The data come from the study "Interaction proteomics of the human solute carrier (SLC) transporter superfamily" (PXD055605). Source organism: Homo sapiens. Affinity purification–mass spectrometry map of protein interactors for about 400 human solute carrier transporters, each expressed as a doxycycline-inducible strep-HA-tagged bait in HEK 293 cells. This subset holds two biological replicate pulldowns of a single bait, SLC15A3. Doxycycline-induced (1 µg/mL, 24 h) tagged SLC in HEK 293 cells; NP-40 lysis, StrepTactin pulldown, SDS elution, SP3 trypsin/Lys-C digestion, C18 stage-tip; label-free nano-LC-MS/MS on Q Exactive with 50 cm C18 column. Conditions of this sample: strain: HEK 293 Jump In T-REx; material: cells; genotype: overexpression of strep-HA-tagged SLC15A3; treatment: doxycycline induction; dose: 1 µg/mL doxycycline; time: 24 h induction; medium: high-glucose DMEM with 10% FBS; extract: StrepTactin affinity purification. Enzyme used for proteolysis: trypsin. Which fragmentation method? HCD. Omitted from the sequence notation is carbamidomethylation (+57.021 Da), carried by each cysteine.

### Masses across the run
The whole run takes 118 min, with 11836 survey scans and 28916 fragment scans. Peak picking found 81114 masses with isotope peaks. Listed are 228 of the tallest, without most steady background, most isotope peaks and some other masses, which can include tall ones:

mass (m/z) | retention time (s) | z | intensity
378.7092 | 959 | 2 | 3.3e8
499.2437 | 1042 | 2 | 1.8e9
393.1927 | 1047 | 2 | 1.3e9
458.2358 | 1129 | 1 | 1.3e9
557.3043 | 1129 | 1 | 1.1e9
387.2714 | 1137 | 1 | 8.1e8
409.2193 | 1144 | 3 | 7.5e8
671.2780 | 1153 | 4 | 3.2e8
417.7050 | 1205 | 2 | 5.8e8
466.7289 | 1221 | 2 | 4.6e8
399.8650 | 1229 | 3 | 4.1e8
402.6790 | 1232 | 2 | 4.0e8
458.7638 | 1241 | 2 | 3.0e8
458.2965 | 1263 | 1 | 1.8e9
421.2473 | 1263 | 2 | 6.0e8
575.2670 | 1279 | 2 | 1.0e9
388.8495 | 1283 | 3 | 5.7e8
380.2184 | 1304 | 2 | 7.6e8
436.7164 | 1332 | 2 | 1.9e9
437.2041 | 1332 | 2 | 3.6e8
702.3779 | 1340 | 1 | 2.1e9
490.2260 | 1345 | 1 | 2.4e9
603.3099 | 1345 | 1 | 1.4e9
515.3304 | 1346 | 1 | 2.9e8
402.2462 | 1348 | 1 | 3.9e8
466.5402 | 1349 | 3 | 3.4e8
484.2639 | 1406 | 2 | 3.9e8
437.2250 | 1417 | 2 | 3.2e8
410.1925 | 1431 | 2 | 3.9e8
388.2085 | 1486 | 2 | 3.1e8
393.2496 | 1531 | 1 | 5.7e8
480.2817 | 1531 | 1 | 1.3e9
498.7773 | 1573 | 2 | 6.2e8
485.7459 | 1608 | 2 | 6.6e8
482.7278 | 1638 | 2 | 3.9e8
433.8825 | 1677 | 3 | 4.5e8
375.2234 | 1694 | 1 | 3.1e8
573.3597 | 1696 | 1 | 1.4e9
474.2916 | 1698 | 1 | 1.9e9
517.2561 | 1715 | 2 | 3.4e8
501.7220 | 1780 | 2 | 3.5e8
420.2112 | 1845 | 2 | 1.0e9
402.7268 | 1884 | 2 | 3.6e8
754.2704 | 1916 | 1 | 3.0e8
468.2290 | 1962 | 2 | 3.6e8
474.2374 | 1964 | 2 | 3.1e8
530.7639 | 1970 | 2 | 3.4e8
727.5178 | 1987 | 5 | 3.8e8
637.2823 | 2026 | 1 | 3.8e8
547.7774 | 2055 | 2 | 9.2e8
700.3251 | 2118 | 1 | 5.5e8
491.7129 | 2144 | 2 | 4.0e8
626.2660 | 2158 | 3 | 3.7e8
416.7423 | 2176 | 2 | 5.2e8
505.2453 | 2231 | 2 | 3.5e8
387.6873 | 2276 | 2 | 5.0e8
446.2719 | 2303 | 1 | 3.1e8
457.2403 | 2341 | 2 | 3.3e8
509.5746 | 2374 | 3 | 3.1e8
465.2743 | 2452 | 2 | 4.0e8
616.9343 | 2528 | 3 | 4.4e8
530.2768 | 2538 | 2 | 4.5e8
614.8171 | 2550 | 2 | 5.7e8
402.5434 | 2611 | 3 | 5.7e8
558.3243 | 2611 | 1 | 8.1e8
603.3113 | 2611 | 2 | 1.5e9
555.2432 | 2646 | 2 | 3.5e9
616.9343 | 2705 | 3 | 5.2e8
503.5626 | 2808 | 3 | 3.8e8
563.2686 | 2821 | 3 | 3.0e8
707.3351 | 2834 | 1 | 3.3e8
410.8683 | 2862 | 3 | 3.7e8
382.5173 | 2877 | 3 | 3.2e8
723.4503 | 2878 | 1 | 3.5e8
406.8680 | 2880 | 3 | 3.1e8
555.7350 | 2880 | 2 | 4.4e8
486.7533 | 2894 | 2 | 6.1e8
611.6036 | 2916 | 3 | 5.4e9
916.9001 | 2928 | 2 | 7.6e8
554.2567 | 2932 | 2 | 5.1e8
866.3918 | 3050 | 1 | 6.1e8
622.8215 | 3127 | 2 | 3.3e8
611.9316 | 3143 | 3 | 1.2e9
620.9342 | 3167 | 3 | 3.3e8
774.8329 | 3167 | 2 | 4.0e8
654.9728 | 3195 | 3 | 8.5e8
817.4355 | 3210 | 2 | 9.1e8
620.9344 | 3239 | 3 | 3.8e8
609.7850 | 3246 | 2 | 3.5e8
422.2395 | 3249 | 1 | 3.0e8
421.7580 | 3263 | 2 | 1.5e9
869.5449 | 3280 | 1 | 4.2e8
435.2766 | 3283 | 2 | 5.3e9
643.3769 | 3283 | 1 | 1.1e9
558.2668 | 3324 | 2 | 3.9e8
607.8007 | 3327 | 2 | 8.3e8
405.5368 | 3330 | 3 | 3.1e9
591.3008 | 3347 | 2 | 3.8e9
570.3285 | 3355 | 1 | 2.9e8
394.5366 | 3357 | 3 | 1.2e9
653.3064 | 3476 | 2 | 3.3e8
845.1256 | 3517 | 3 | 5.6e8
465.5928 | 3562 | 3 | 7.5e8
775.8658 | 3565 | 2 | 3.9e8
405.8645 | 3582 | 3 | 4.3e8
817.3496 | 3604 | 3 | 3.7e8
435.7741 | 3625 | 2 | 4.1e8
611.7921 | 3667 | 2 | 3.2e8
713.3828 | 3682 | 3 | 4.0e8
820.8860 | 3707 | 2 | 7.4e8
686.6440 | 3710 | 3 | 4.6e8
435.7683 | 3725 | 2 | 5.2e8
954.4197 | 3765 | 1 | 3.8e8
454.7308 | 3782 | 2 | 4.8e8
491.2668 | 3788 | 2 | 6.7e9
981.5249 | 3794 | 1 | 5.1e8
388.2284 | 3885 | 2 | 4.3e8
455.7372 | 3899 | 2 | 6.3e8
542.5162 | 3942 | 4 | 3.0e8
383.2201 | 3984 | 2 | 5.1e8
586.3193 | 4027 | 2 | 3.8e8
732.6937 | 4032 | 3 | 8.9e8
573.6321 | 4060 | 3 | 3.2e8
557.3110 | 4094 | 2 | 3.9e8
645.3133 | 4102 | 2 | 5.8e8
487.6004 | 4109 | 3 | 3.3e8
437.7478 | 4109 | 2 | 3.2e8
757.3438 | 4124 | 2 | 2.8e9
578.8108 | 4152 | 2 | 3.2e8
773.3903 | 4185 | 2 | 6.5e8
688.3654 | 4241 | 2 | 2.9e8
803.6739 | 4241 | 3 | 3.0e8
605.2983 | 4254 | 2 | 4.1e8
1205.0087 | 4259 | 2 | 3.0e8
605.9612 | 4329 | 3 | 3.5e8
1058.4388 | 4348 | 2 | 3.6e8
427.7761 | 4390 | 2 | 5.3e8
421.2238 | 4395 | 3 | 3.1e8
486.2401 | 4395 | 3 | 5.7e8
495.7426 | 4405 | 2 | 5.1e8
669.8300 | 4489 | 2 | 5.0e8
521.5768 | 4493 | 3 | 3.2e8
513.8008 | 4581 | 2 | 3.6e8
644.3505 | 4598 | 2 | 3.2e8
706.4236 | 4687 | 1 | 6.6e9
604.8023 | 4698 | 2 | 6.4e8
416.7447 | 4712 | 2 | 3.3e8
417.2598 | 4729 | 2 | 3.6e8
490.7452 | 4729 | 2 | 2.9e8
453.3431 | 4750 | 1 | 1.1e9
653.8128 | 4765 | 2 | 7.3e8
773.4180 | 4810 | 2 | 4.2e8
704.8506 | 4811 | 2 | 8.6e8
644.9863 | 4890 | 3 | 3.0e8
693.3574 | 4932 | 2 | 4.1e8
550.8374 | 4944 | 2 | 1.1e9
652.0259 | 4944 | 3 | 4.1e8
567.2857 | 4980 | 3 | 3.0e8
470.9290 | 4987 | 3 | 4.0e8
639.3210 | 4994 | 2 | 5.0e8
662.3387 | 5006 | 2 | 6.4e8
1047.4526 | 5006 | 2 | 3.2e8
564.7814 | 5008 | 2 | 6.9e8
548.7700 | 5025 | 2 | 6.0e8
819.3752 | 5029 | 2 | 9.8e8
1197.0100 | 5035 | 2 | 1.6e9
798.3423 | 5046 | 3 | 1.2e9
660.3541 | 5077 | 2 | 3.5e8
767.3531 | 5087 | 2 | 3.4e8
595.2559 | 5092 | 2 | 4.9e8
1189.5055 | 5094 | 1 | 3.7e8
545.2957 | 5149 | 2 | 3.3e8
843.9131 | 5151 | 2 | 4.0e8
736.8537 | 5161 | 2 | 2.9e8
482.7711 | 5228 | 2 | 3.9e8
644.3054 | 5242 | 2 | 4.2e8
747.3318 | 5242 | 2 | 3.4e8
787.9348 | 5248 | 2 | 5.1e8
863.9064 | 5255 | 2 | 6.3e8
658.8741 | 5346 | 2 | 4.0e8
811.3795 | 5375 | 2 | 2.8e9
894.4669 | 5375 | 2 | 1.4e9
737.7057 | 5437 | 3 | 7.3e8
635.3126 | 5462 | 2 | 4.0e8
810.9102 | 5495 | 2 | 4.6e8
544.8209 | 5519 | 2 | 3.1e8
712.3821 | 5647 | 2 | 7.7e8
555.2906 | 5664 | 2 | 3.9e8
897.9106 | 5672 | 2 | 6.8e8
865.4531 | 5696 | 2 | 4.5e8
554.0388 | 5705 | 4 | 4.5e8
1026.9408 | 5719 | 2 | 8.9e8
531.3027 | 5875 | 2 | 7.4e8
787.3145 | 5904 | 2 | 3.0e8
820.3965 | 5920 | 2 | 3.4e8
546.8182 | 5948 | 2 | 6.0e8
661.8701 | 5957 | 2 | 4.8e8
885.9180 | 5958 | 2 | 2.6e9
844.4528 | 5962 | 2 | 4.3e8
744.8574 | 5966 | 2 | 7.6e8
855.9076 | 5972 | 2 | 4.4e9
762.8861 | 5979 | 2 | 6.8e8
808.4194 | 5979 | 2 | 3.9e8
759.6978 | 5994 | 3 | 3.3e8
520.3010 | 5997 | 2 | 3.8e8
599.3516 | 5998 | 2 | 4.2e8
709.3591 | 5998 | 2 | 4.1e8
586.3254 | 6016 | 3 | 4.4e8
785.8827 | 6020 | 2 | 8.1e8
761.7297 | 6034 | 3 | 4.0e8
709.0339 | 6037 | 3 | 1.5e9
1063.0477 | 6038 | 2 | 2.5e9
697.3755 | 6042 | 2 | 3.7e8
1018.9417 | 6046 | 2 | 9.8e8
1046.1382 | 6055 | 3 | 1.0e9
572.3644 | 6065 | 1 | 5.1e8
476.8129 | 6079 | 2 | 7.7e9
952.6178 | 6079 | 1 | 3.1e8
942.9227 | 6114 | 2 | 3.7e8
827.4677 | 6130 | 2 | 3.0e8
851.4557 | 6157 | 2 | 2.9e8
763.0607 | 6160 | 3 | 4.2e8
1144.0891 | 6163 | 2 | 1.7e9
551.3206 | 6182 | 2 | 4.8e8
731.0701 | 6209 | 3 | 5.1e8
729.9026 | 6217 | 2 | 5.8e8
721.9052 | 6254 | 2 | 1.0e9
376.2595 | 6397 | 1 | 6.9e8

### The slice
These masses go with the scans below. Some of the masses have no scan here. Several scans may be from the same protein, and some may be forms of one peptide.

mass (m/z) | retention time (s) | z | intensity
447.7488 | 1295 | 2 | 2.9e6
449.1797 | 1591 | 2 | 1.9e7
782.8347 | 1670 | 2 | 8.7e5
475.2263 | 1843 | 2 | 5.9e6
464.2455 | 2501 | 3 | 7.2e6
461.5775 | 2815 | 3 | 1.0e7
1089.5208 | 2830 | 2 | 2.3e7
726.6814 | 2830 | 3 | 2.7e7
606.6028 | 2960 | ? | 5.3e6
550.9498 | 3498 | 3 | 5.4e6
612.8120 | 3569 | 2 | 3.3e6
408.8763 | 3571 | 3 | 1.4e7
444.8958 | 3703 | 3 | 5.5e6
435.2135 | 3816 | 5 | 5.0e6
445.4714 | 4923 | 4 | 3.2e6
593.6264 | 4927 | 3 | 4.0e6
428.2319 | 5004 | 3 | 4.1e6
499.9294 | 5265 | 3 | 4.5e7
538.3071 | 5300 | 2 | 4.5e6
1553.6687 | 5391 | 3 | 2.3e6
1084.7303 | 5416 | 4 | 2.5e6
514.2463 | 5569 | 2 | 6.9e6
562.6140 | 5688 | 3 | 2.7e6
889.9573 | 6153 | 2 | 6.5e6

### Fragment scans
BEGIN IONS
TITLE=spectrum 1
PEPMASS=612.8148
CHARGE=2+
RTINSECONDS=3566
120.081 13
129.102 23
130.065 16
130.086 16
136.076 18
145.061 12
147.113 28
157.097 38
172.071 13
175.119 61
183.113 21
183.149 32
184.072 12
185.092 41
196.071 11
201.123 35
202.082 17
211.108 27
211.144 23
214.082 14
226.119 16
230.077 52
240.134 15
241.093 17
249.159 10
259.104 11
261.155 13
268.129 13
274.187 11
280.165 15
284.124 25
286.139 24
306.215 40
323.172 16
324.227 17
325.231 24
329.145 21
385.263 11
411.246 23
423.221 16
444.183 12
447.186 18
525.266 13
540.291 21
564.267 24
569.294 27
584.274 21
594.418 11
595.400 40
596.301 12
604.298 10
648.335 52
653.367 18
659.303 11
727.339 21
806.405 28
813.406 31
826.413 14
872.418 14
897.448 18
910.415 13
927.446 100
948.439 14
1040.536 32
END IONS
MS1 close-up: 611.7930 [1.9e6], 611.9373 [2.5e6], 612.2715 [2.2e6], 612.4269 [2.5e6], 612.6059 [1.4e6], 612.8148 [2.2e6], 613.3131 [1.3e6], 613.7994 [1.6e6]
Candidate: SPINCLEHVR [0.90]
Interpreted peaks: 157.097 -> a2, 175.119 -> y1, 185.092 -> b2, 274.187 -> y2, 280.165 -> b3-H2O, 411.246 -> y3, 540.291 -> y4, 569.294 -> y9(2+), 604.298 -> precursor-NH3(2+), 653.367 -> y5, 727.339 -> int(PINCLE), 813.406 -> y6, 910.415 -> y7-NH3, 927.446 -> y7, 1040.536 -> y8

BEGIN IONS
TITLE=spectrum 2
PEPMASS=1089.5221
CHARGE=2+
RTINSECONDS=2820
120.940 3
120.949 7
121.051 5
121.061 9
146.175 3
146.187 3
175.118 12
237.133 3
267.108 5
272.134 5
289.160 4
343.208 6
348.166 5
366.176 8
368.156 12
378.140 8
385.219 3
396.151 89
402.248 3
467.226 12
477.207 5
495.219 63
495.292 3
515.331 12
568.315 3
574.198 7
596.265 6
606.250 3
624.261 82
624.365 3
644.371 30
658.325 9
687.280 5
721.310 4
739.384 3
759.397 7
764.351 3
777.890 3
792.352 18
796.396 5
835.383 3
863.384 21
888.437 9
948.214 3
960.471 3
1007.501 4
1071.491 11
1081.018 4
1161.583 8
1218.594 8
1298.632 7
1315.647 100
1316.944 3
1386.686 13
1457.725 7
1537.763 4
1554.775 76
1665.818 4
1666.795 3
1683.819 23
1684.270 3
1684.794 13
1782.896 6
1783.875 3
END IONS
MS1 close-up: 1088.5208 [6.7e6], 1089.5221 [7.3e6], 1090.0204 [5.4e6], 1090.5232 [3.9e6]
Candidate: [+42.0106]-SEHVEPAAPGPGPNGGGGGPAPAR [0.99]
Interpreted peaks: 175.118 -> y1, 237.133 -> int(HV), 267.108 -> int(EH), 343.208 -> y3, 348.166 -> int(EHV-H2O), 366.176 -> int(EHV), 368.156 -> a3, 378.140 -> b3-H2O, 396.151 -> b3, 467.226 -> a4, 477.207 -> b4-H2O, 495.219 -> b4, 568.315 -> y6, 596.265 -> a5, 606.250 -> b5-H2O, 624.261 -> b5, 658.325 -> y16(2+), 721.310 -> b6, 739.384 -> y9, 764.351 -> a7, 777.890 -> y19(2+), 792.352 -> b7, 796.396 -> y10, 863.384 -> b8, 960.471 -> y22(2+), 1007.501 -> y12, 1161.583 -> y14, 1218.594 -> y15, 1298.632 -> y16-NH3, 1315.647 -> y16, 1386.686 -> y17, 1457.725 -> y18, 1554.775 -> y19, 1665.818 -> y20-H2O, 1666.795 -> y20-NH3, 1683.819 -> y20, 1782.896 -> y21

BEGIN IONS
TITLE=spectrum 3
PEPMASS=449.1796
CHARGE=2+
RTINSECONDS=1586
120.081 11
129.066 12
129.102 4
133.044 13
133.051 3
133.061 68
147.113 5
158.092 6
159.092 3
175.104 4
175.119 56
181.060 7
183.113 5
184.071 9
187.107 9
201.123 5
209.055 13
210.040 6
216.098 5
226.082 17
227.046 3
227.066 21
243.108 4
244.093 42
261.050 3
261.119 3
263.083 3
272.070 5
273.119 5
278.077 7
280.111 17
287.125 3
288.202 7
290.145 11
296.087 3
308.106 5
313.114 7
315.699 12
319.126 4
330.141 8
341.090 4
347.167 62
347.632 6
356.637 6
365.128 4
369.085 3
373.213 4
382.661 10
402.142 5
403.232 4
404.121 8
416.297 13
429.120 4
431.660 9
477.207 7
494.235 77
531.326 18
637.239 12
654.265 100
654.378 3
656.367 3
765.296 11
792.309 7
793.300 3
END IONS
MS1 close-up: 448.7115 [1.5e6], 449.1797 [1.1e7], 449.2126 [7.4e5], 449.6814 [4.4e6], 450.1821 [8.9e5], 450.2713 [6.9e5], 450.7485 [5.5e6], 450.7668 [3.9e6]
Candidate: DQCFGDR [0.99]
Interpreted peaks: 120.081 -> imm F, 133.044 -> imm C(cam), 158.092 -> y1-NH3, 175.119 -> y1, 216.098 -> a2, 226.082 -> b2-H2O, 227.066 -> b2-NH3, 244.093 -> b2, 273.119 -> y2-NH3, 280.111 -> int(CF-CO), 290.145 -> y2, 308.106 -> int(CF), 319.126 -> y5-NH3(2+), 330.141 -> y3-NH3, 347.167 -> y3, 365.128 -> int(CFG), 382.661 -> y6-H2O(2+), 404.121 -> b3, 477.207 -> y4-NH3, 494.235 -> y4, 637.239 -> y5-NH3, 654.265 -> y5, 765.296 -> y6-NH3

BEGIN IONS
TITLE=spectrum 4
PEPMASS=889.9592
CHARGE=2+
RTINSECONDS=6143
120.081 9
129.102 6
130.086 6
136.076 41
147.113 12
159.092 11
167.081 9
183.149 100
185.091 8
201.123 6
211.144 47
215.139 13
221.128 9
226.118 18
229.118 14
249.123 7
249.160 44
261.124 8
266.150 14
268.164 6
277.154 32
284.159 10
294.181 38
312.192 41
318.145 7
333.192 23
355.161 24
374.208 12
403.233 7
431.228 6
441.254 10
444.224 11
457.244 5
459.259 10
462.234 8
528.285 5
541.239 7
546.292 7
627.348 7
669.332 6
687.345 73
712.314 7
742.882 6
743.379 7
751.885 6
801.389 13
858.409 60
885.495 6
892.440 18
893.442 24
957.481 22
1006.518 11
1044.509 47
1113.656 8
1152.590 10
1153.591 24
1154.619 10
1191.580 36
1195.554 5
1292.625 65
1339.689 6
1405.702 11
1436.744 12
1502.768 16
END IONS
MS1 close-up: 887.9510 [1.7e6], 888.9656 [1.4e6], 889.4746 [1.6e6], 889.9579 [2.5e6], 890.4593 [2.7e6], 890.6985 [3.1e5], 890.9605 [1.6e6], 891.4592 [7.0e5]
Candidate: IYPITFSVGNPQEWK [0.99]
Interpreted peaks: 120.081 -> imm F, 129.102 -> y1-H2O, 130.086 -> y1-NH3, 136.076 -> imm Y, 147.113 -> y1, 159.092 -> imm W, 183.149 -> int(PI-CO), 211.144 -> int(PI), 215.139 -> int(IT), 221.128 -> int(TF-CO), 226.118 -> int(PQ), 249.123 -> int(TF), 249.160 -> a2, 261.124 -> int(YP), 277.154 -> b2, 294.181 -> int(PIT-H2O), 312.192 -> int(PIT), 333.192 -> y2, 355.161 -> int(PQE), 374.208 -> b3, 444.224 -> y3-H2O, 459.259 -> int(PITF), 462.234 -> y3, 541.239 -> int(PQEW), 546.292 -> int(PITFS), 669.332 -> y5-H2O, 687.345 -> y5, 742.882 -> y13-H2O(2+), 743.379 -> y13-NH3(2+), 751.885 -> y13(2+), 801.389 -> y6, 858.409 -> y7, 957.481 -> y8, 1044.509 -> y9, 1191.580 -> y10, 1292.625 -> y11, 1405.702 -> y12, 1502.768 -> y13

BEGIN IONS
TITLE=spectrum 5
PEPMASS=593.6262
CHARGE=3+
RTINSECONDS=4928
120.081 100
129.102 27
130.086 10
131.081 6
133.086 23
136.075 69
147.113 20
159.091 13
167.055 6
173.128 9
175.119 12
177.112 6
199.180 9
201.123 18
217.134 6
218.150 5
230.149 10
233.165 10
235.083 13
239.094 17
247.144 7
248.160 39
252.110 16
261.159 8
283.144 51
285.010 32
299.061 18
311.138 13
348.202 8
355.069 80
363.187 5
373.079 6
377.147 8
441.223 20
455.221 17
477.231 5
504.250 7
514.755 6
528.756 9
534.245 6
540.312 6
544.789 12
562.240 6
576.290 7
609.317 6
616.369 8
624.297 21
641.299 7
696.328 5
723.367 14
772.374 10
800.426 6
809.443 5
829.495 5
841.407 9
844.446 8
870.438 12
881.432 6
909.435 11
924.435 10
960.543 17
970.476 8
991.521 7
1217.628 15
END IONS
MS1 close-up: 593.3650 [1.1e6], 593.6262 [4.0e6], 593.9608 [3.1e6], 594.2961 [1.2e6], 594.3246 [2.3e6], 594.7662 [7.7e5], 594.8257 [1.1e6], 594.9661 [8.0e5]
Candidate: FYNHPLHFVFNDTK [0.99]
Interpreted peaks: 120.081 -> imm F, 129.102 -> y1-H2O, 130.086 -> y1-NH3, 136.075 -> imm Y, 147.113 -> y1, 230.149 -> y2-H2O, 247.144 -> int(FV), 248.160 -> y2, 252.110 -> int(NH), 283.144 -> a2, 311.138 -> b2, 348.202 -> int(HPL), 363.187 -> y3, 377.147 -> int(FND), 455.221 -> b7(2+), 477.231 -> y4, 504.250 -> y8(2+), 528.756 -> b8(2+), 534.245 -> a4, 562.240 -> b4, 609.317 -> y10(2+), 624.297 -> y5, 723.367 -> y6, 772.374 -> b6, 870.438 -> y7, 909.435 -> b7, 1217.628 -> y10

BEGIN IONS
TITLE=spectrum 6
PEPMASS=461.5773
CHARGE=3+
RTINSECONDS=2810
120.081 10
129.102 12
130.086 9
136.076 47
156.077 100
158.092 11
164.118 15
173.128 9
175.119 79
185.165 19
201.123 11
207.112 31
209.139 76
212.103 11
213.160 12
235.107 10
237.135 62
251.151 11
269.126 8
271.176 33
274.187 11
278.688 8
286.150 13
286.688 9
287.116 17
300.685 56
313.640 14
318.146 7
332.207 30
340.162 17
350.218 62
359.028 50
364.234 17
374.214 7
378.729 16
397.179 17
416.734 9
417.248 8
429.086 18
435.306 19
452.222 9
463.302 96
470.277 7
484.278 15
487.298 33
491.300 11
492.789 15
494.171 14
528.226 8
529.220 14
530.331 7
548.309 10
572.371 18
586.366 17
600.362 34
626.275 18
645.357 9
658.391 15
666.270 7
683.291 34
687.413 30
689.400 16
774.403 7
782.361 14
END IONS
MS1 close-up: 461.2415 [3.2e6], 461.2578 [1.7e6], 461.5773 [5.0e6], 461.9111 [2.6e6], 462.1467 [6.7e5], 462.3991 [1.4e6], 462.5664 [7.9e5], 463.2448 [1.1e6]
Candidate: HVIIHVGPNQMH with an M+1 precursor [0.99]
Interpreted peaks: 156.077 -> y1, 185.165 -> int(VI-CO), 209.139 -> a2, 212.103 -> int(PN), 213.160 -> int(VI), 237.135 -> b2, 251.151 -> int(IH), 269.126 -> int(GPN), 287.116 -> y2, 300.685 -> b5(2+), 313.640 -> y5(2+), 332.207 -> b3-H2O, 340.162 -> int(PNQ), 350.218 -> b3, 364.234 -> int(IIH), 378.729 -> b7(2+), 435.306 -> a4, 463.302 -> b4, 484.278 -> b9(2+), 529.220 -> y4, 548.309 -> b10(2+), 600.362 -> b5, 626.275 -> y5, 666.270 -> y6-NH3, 683.291 -> y6, 782.361 -> y7

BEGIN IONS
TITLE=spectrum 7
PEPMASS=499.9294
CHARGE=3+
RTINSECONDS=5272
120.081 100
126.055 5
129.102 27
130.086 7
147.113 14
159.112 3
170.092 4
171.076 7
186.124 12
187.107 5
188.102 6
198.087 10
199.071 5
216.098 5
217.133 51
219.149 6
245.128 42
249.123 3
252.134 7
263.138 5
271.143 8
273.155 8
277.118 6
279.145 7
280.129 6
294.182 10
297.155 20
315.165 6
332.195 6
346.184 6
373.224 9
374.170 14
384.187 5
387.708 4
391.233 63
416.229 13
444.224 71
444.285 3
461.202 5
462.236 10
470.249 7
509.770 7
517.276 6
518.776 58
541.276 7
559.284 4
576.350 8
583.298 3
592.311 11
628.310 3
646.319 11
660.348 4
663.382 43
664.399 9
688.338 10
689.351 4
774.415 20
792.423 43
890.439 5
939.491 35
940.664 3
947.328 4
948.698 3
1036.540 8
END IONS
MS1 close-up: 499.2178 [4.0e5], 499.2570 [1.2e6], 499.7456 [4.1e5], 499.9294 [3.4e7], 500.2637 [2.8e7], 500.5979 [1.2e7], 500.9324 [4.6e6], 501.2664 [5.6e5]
Candidate: QSVFPFESGKPFK [0.99]
Interpreted peaks: 120.081 -> imm F, 129.102 -> y1-H2O, 130.086 -> y1-NH3, 147.113 -> y1, 159.112 -> int(SV-CO), 186.124 -> int(GK), 187.107 -> int(SV), 188.102 -> a2, 198.087 -> b2-H2O, 199.071 -> b2-NH3, 216.098 -> b2, 217.133 -> int(FP-CO), 245.128 -> int(FP), 249.123 -> int(FE-CO), 273.155 -> int(SGK), 277.118 -> int(FE), 294.182 -> y2, 297.155 -> b3-H2O, 315.165 -> b3, 332.195 -> y6(2+), 373.224 -> y3-H2O, 374.170 -> int(PFE), 387.708 -> y7-H2O(2+), 391.233 -> y3, 444.224 -> b4-H2O, 461.202 -> int(PFES), 462.236 -> b4, 470.249 -> y8(2+), 509.770 -> y9-H2O(2+), 518.776 -> y9(2+), 541.276 -> b5-H2O, 559.284 -> b5, 576.350 -> y5, 583.298 -> y10-H2O(2+), 592.311 -> y10(2+), 646.319 -> int(PFESGK), 663.382 -> y6, 688.338 -> b6-H2O, 774.415 -> y7-H2O, 792.423 -> y7, 939.491 -> y8, 1036.540 -> y9

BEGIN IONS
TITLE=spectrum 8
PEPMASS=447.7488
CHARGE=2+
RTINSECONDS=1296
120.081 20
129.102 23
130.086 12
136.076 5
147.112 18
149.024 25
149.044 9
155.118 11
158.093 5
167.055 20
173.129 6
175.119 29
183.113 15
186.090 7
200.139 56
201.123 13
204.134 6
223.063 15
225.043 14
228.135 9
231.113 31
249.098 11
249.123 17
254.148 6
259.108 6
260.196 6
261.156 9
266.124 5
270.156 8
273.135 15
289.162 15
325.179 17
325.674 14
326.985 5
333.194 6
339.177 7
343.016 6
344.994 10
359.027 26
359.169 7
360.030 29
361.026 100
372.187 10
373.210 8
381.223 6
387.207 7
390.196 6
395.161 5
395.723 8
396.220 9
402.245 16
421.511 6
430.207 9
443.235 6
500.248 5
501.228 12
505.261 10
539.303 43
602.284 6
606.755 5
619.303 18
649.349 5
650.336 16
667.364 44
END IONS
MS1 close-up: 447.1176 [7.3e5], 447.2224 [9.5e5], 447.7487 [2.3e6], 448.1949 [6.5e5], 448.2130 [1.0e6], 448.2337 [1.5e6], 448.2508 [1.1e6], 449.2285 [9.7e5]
Candidate: NIQHINR [0.85]
Interpreted peaks: 158.093 -> y1-NH3, 175.119 -> y1, 200.139 -> a2, 228.135 -> b2, 270.156 -> y4(2+), 289.162 -> y2, 325.674 -> y5-NH3(2+), 402.245 -> y3, 539.303 -> y4, 650.336 -> y5-NH3, 667.364 -> y5

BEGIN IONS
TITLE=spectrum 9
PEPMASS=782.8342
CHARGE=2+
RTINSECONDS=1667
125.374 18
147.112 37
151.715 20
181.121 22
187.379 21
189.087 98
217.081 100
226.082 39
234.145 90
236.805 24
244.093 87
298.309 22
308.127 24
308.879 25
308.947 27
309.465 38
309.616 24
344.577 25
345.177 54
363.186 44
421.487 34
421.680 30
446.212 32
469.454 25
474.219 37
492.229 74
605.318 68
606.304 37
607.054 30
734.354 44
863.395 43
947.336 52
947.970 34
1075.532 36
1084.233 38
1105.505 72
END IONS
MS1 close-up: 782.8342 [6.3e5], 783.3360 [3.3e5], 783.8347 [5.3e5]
Candidate: SENENQEQ[+0.9840]IEESK [0.98]
Interpreted peaks: 147.112 -> y1, 189.087 -> a2, 217.081 -> b2, 226.082 -> int(EN-H2O), 234.145 -> y2, 244.093 -> int(EN), 345.177 -> y3-H2O, 363.186 -> y3, 474.219 -> y4-H2O, 492.229 -> y4, 605.318 -> y5, 734.354 -> y6, 863.395 -> y7, 1105.505 -> y9

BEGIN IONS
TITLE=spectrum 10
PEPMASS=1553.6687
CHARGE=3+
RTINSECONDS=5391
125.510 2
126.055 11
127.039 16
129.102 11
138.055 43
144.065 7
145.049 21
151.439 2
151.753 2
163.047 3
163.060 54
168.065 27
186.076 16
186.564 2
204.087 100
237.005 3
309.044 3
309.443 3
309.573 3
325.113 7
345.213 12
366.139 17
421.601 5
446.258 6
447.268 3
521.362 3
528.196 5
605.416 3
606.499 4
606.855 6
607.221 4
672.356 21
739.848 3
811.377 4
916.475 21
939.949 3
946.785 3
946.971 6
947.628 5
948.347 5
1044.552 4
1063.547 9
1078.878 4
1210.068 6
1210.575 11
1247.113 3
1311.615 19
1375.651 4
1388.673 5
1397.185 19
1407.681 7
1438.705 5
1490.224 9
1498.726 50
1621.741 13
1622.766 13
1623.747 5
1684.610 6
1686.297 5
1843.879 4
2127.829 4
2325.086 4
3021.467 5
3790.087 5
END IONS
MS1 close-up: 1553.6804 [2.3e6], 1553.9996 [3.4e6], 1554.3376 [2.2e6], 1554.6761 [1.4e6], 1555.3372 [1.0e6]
Candidate: VFKPPSSTEALN[+1864.6342]DSQEFPFPETPTK with an M+1 precursor [0.90]
Interpreted peaks: 129.102 -> y1-H2O, 138.055 -> ox HexNAc fragment, 144.065 -> ox HexNAc fragment, 168.065 -> ox HexNAc-2H2O, 186.076 -> ox HexNAc-H2O, 204.087 -> ox HexNAc, 345.213 -> y3, 366.139 -> ox HexHexNAc, 446.258 -> y4, 528.196 -> ox Hex2HexNAc, 672.356 -> y6, 916.475 -> y8, 1063.547 -> y9, 1210.068 -> y22(2+), 1210.575 -> y22(2+) isotope, 1397.185 -> Y0(2+), 1407.681 -> y12, 1498.726 -> Y1(2+)

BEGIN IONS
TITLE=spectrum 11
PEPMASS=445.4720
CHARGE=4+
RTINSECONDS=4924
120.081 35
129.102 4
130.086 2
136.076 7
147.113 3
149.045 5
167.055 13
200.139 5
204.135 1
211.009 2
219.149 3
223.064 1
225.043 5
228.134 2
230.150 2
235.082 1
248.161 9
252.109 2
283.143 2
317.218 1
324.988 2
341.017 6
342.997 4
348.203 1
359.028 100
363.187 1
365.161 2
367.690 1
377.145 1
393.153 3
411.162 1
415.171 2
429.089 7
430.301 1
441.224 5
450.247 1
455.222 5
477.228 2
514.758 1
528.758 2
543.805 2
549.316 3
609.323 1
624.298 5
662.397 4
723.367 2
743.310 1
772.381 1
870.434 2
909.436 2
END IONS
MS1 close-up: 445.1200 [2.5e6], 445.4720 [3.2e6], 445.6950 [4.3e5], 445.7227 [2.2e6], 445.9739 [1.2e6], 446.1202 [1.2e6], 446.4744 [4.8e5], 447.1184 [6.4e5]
The same neutral mass as scan 5, at another charge and at about the same time. Shared peaks include scan 5's y1, y2, y3, y4, y5, y6, y7 and y10(2+).
Candidate: FYNHPLHFVFNDTK [0.99]
Interpreted peaks: 120.081 -> imm F, 129.102 -> y1-H2O, 130.086 -> y1-NH3, 136.076 -> imm Y, 147.113 -> y1, 230.150 -> y2-H2O, 248.161 -> y2, 283.143 -> a2, 348.203 -> int(HPL), 363.187 -> y3, 377.145 -> int(FND), 415.171 -> int(YNH), 455.222 -> b7(2+), 477.228 -> y4, 528.758 -> b8(2+), 609.323 -> y10(2+), 624.298 -> y5, 723.367 -> y6, 772.381 -> b6, 870.434 -> y7, 909.436 -> b7

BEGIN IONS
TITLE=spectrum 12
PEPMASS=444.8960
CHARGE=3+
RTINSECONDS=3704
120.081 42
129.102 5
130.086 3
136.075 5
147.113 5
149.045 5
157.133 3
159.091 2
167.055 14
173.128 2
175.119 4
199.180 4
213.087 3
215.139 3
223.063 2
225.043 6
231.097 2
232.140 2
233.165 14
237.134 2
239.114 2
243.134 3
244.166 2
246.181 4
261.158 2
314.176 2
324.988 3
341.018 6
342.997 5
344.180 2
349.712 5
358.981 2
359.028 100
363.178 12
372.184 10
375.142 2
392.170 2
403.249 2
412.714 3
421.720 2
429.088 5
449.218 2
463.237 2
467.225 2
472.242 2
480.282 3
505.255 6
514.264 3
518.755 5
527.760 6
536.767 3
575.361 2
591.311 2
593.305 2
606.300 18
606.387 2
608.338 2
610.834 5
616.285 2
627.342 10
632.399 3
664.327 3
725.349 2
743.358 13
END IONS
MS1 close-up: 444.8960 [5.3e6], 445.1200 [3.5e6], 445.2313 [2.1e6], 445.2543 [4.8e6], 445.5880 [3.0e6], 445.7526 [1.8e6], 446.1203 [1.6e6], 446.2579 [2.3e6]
Candidate: FLETVHTLCGR [0.99]
Interpreted peaks: 120.081 -> imm F, 175.119 -> y1, 232.140 -> y2, 233.165 -> a2, 261.158 -> b2, 344.180 -> int(LET), 363.178 -> y6-H2O(2+), 372.184 -> y6(2+), 375.142 -> y3-NH3, 392.170 -> y3, 412.714 -> y7-H2O(2+), 421.720 -> y7(2+), 463.237 -> y8-H2O(2+), 467.225 -> int(ETVH), 472.242 -> y8(2+), 505.255 -> y4, 527.760 -> y9-H2O(2+), 536.767 -> y9(2+), 593.305 -> y10(2+), 606.300 -> y5, 725.349 -> y6-H2O, 743.358 -> y6

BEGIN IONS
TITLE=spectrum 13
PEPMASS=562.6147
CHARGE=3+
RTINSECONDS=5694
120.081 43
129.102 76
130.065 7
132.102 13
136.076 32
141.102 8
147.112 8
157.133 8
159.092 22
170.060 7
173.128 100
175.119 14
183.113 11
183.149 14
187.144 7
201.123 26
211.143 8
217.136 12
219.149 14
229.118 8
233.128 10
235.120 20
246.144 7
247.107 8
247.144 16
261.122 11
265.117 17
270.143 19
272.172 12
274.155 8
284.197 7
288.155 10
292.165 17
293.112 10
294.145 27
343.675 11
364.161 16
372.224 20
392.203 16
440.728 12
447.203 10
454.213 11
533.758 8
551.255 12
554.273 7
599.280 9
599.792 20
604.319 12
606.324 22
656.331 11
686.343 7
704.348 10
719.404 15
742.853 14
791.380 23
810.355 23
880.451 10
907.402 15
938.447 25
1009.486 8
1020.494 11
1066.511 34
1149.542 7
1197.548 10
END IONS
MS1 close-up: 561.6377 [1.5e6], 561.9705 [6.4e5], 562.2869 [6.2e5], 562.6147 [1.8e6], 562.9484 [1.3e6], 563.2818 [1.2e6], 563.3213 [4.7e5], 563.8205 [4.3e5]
Candidate: SISSLMGAFSGSCRPK with an M+1 precursor [0.90]
Interpreted peaks: 120.081 -> imm F, 129.102 -> y1-H2O, 147.112 -> y1, 173.128 -> a2, 183.113 -> b2-H2O, 201.123 -> b2, 270.143 -> b3-H2O, 288.155 -> b3, 343.675 -> y6-H2O(2+), 533.758 -> y10(2+), 599.280 -> y11(2+), 686.343 -> y6-H2O, 704.348 -> y6, 742.853 -> y14(2+), 791.380 -> y7, 938.447 -> y8, 1009.486 -> y9, 1066.511 -> y10, 1197.548 -> y11

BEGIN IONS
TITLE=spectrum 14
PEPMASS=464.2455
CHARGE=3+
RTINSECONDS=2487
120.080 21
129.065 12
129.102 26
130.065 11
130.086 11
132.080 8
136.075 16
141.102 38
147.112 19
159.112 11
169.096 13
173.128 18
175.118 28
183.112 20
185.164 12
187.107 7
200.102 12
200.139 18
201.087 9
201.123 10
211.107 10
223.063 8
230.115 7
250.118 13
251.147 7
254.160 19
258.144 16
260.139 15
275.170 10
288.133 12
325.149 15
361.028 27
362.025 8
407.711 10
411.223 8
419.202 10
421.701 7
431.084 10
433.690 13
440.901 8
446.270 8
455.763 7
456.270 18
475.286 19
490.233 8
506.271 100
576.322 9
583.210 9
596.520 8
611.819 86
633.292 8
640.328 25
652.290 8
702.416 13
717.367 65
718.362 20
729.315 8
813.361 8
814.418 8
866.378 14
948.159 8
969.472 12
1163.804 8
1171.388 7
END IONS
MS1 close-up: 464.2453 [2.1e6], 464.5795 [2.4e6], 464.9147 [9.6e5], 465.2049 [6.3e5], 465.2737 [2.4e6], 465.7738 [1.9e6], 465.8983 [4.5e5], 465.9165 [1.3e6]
Candidate: APPRPGPPDPAYR [0.99]
Interpreted peaks: 136.075 -> imm Y, 141.102 -> a2, 169.096 -> b2, 175.118 -> y1, 251.147 -> b5-H2O(2+), 506.271 -> y4, 576.322 -> b6, 611.819 -> y11(2+), 969.472 -> y9

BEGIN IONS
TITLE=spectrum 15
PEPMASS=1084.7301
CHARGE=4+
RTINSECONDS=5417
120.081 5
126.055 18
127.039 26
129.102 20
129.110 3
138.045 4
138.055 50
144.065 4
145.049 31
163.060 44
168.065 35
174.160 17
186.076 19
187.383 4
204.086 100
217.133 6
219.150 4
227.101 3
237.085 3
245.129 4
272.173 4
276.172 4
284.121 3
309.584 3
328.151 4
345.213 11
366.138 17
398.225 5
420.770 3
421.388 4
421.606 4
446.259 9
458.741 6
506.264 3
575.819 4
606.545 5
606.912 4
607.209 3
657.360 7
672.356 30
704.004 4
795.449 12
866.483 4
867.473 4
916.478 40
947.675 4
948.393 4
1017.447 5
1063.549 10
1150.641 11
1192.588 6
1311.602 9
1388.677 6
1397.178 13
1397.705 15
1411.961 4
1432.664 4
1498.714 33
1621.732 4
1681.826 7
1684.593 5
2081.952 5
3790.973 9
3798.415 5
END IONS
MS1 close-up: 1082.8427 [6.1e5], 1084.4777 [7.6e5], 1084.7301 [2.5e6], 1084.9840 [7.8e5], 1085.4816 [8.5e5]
Candidate: VFKPPSSTEALN[+1540.5285]DSQEFPFPETPTK with an M+2 precursor [0.90]
Interpreted peaks: 120.081 -> imm F, 129.102 -> y1-H2O, 138.055 -> ox HexNAc fragment, 144.065 -> ox HexNAc fragment, 168.065 -> ox HexNAc-2H2O, 186.076 -> ox HexNAc-H2O, 204.086 -> ox HexNAc, 217.133 -> int(FP-CO), 219.150 -> a2, 227.101 -> int(PE), 245.129 -> int(FP), 276.172 -> b5-H2O(2+), 328.151 -> int(PET), 345.213 -> y3, 366.138 -> ox HexHexNAc, 446.259 -> y4, 458.741 -> y8(2+), 672.356 -> y6, 916.478 -> y8, 1063.549 -> y9, 1192.588 -> y10, 1397.178 -> Y0(2+), 1498.714 -> Y1(2+)

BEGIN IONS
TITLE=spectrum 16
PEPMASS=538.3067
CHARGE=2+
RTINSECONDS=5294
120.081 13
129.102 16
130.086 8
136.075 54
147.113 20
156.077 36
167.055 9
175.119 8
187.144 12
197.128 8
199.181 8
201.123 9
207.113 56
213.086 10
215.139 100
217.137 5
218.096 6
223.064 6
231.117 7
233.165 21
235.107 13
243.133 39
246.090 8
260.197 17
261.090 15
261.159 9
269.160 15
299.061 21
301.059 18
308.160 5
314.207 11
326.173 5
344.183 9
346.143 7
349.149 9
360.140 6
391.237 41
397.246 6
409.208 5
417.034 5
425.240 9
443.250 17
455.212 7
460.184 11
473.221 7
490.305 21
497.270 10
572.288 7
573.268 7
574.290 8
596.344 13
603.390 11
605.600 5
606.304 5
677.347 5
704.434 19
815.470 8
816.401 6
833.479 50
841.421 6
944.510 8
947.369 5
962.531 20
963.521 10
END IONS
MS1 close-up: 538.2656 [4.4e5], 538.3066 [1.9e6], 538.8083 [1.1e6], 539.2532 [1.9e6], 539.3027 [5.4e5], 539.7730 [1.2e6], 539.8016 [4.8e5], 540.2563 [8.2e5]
Candidate: LEETLVMLK [0.99]
Interpreted peaks: 129.102 -> y1-H2O, 130.086 -> y1-NH3, 147.113 -> y1, 215.139 -> a2, 231.117 -> int(VM), 243.133 -> b2, 260.197 -> y2, 314.207 -> int(TLV), 344.183 -> a3, 360.140 -> int(EET), 391.237 -> y3, 443.250 -> int(ETLV), 455.212 -> b4-H2O, 473.221 -> b4, 490.305 -> y4, 603.390 -> y5, 704.434 -> y6, 815.470 -> y7-H2O, 833.479 -> y7, 944.510 -> y8-H2O, 962.531 -> y8

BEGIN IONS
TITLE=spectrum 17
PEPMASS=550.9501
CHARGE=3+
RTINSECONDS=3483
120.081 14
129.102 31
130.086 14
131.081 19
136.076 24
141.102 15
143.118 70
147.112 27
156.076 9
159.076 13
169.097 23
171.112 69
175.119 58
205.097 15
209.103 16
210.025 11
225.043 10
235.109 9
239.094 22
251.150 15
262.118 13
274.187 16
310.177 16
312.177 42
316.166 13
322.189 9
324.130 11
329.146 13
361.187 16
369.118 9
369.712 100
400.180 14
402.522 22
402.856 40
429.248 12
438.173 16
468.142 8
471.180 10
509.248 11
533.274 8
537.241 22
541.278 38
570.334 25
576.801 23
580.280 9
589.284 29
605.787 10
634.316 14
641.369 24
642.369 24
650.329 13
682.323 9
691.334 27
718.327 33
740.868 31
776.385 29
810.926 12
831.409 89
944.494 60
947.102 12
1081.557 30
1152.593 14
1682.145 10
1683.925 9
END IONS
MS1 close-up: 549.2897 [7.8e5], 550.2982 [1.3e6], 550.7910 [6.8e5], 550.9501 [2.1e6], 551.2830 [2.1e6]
Candidate: VAVNDAHLLQ[+0.9840]YNHR [0.95]
Interpreted peaks: 136.076 -> imm Y, 143.118 -> a2, 171.112 -> b2, 175.119 -> y1, 209.103 -> int(AH), 251.150 -> int(HL), 312.177 -> y2, 322.189 -> int(AHL), 324.130 -> int(DAH), 329.146 -> int(VND), 400.180 -> int(AVND), 438.173 -> int(NDAH), 541.278 -> y8(2+), 576.801 -> y9(2+), 589.284 -> y4, 634.316 -> y10(2+), 682.323 -> y11-H2O(2+), 691.334 -> y11(2+), 718.327 -> y5, 740.868 -> y12(2+), 776.385 -> y13(2+), 831.409 -> y6, 944.494 -> y7, 1081.557 -> y8, 1152.593 -> y9

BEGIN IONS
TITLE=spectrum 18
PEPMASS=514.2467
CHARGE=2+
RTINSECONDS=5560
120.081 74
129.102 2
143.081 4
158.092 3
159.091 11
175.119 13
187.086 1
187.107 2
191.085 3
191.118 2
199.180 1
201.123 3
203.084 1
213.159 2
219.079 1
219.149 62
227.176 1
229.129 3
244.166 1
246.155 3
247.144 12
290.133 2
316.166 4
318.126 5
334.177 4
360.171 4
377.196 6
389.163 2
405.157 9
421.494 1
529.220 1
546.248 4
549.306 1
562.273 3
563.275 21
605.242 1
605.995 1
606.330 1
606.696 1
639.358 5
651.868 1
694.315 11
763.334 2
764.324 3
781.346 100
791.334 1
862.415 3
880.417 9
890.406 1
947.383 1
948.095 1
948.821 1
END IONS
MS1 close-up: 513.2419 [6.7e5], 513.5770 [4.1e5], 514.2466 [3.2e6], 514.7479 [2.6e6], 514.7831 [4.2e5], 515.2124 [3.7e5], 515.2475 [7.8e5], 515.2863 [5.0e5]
Candidate: FVSMWMAR [0.99]
Interpreted peaks: 120.081 -> imm F, 158.092 -> y1-NH3, 159.091 -> imm W, 175.119 -> y1, 187.107 -> int(VS), 191.085 -> int(SM-CO), 203.084 -> int(MA), 219.079 -> int(SM), 219.149 -> a2, 229.129 -> y2-NH3, 246.155 -> y2, 247.144 -> b2, 290.133 -> int(MW-CO), 316.166 -> b3-H2O, 318.126 -> int(MW), 334.177 -> b3, 360.171 -> y3-NH3, 377.196 -> y3, 389.163 -> int(WMA), 405.157 -> int(SMW), 546.248 -> y4-NH3, 563.275 -> y4, 694.315 -> y5, 763.334 -> y6-H2O, 764.324 -> b6-H2O, 781.346 -> y6, 880.417 -> y7

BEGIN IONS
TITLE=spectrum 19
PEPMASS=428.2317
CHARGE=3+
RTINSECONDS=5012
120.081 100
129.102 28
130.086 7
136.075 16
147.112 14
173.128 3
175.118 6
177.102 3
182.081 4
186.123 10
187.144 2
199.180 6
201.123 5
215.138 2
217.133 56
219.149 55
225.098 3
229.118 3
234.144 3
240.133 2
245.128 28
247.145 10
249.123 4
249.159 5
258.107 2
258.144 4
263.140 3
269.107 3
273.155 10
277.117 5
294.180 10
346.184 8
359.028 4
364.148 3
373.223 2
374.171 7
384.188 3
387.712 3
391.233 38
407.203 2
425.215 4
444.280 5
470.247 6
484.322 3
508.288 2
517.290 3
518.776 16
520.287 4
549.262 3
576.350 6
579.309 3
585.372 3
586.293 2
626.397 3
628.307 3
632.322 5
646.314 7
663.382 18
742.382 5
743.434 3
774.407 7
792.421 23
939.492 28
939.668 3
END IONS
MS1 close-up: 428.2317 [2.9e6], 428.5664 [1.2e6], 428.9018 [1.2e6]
Compared with scan 7, the neutral mass is about 215.09 Da lighter. The peaks in common include that scan's y2, y3, y5, y6, y7, y8, y8(2+) and y9(2+). Shifted by that mass: scan 7's b4 to 247.145 (b2 here).
Candidate: VFPFESGKPFK [0.99]
Interpreted peaks: 120.081 -> imm F, 129.102 -> y1-H2O, 130.086 -> y1-NH3, 147.112 -> y1, 186.123 -> int(GK), 217.133 -> int(FP-CO), 219.149 -> a2, 245.128 -> int(FP), 247.145 -> b2, 249.123 -> int(FE-CO), 273.155 -> int(SGK), 277.117 -> int(FE), 294.180 -> y2, 346.184 -> y9(3+), 364.148 -> int(FES), 373.223 -> y3-H2O, 374.171 -> int(PFE), 387.712 -> y7-H2O(2+), 391.233 -> y3, 470.247 -> y8(2+), 518.776 -> y9(2+), 576.350 -> y5, 646.314 -> int(PFESGK), 663.382 -> y6, 774.407 -> y7-H2O, 792.421 -> y7, 939.492 -> y8

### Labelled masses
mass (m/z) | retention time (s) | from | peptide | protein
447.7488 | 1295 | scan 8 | NIQHINR | YBEY
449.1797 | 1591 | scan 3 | DQCFGDR | TMEM259
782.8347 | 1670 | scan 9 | SENENQEQ[+0.9840]IEESK | TMX3
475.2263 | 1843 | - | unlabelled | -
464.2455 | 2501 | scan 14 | APPRPGPPDPAYR | TMEM198
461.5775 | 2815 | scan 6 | HVIIHVGPNQMH with an M+1 precursor | GXYLT2
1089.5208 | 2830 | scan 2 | [+42.0106]-SEHVEPAAPGPGPNGGGGGPAPAR | TMEM259
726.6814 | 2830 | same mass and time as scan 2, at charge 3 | [+42.0106]-SEHVEPAAPGPGPNGGGGGPAPAR | TMEM259
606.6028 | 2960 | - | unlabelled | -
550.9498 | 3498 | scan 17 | VAVNDAHLLQ[+0.9840]YNHR | LGALS3
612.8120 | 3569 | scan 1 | SPINCLEHVR | TMEM259
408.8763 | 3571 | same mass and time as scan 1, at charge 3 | SPINCLEHVR | TMEM259
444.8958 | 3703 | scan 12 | FLETVHTLCGR | GXYLT2
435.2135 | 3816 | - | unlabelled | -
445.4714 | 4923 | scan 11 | FYNHPLHFVFNDTK | CNNM3 (or a close relative)
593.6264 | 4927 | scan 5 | FYNHPLHFVFNDTK | CNNM3 (or a close relative)
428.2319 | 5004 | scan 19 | VFPFESGKPFK | LGALS3
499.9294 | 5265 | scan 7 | QSVFPFESGKPFK | LGALS3
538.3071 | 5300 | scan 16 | LEETLVMLK | GXYLT2
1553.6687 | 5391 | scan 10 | VFKPPSSTEALN[+1864.6342]DSQEFPFPETPTK with an M+1 precursor | TMEM259
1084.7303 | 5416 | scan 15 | VFKPPSSTEALN[+1540.5285]DSQEFPFPETPTK with an M+2 precursor | TMEM259
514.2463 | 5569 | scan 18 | FVSMWMAR | TMEM259
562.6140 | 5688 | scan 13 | SISSLMGAFSGSCRPK with an M+1 precursor | -
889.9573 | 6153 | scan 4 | IYPITFSVGNPQEWK | GXYLT2

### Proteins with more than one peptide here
- Scans 1, 2, 3, 10, 15 and 18: 5 peptides of Membralin (TMEM259, Q4ZIN3). These scans cover residues 2-25, 93-102, 178-202, 244-250 and 294-301 of its 620 residues.
- Scans 4, 6, 12 and 16: 4 peptides of Glucoside xylosyltransferase 2 (GXYLT2, A0PJZ3). These scans cover residues 121-129, 172-186, 402-412 and 432-443 of its 443 residues.
- Scans 7, 17 and 19: 3 peptides of Galectin-3 (LGALS3, P17931). These scans cover residues 187-199 and 211-224 of its 250 residues.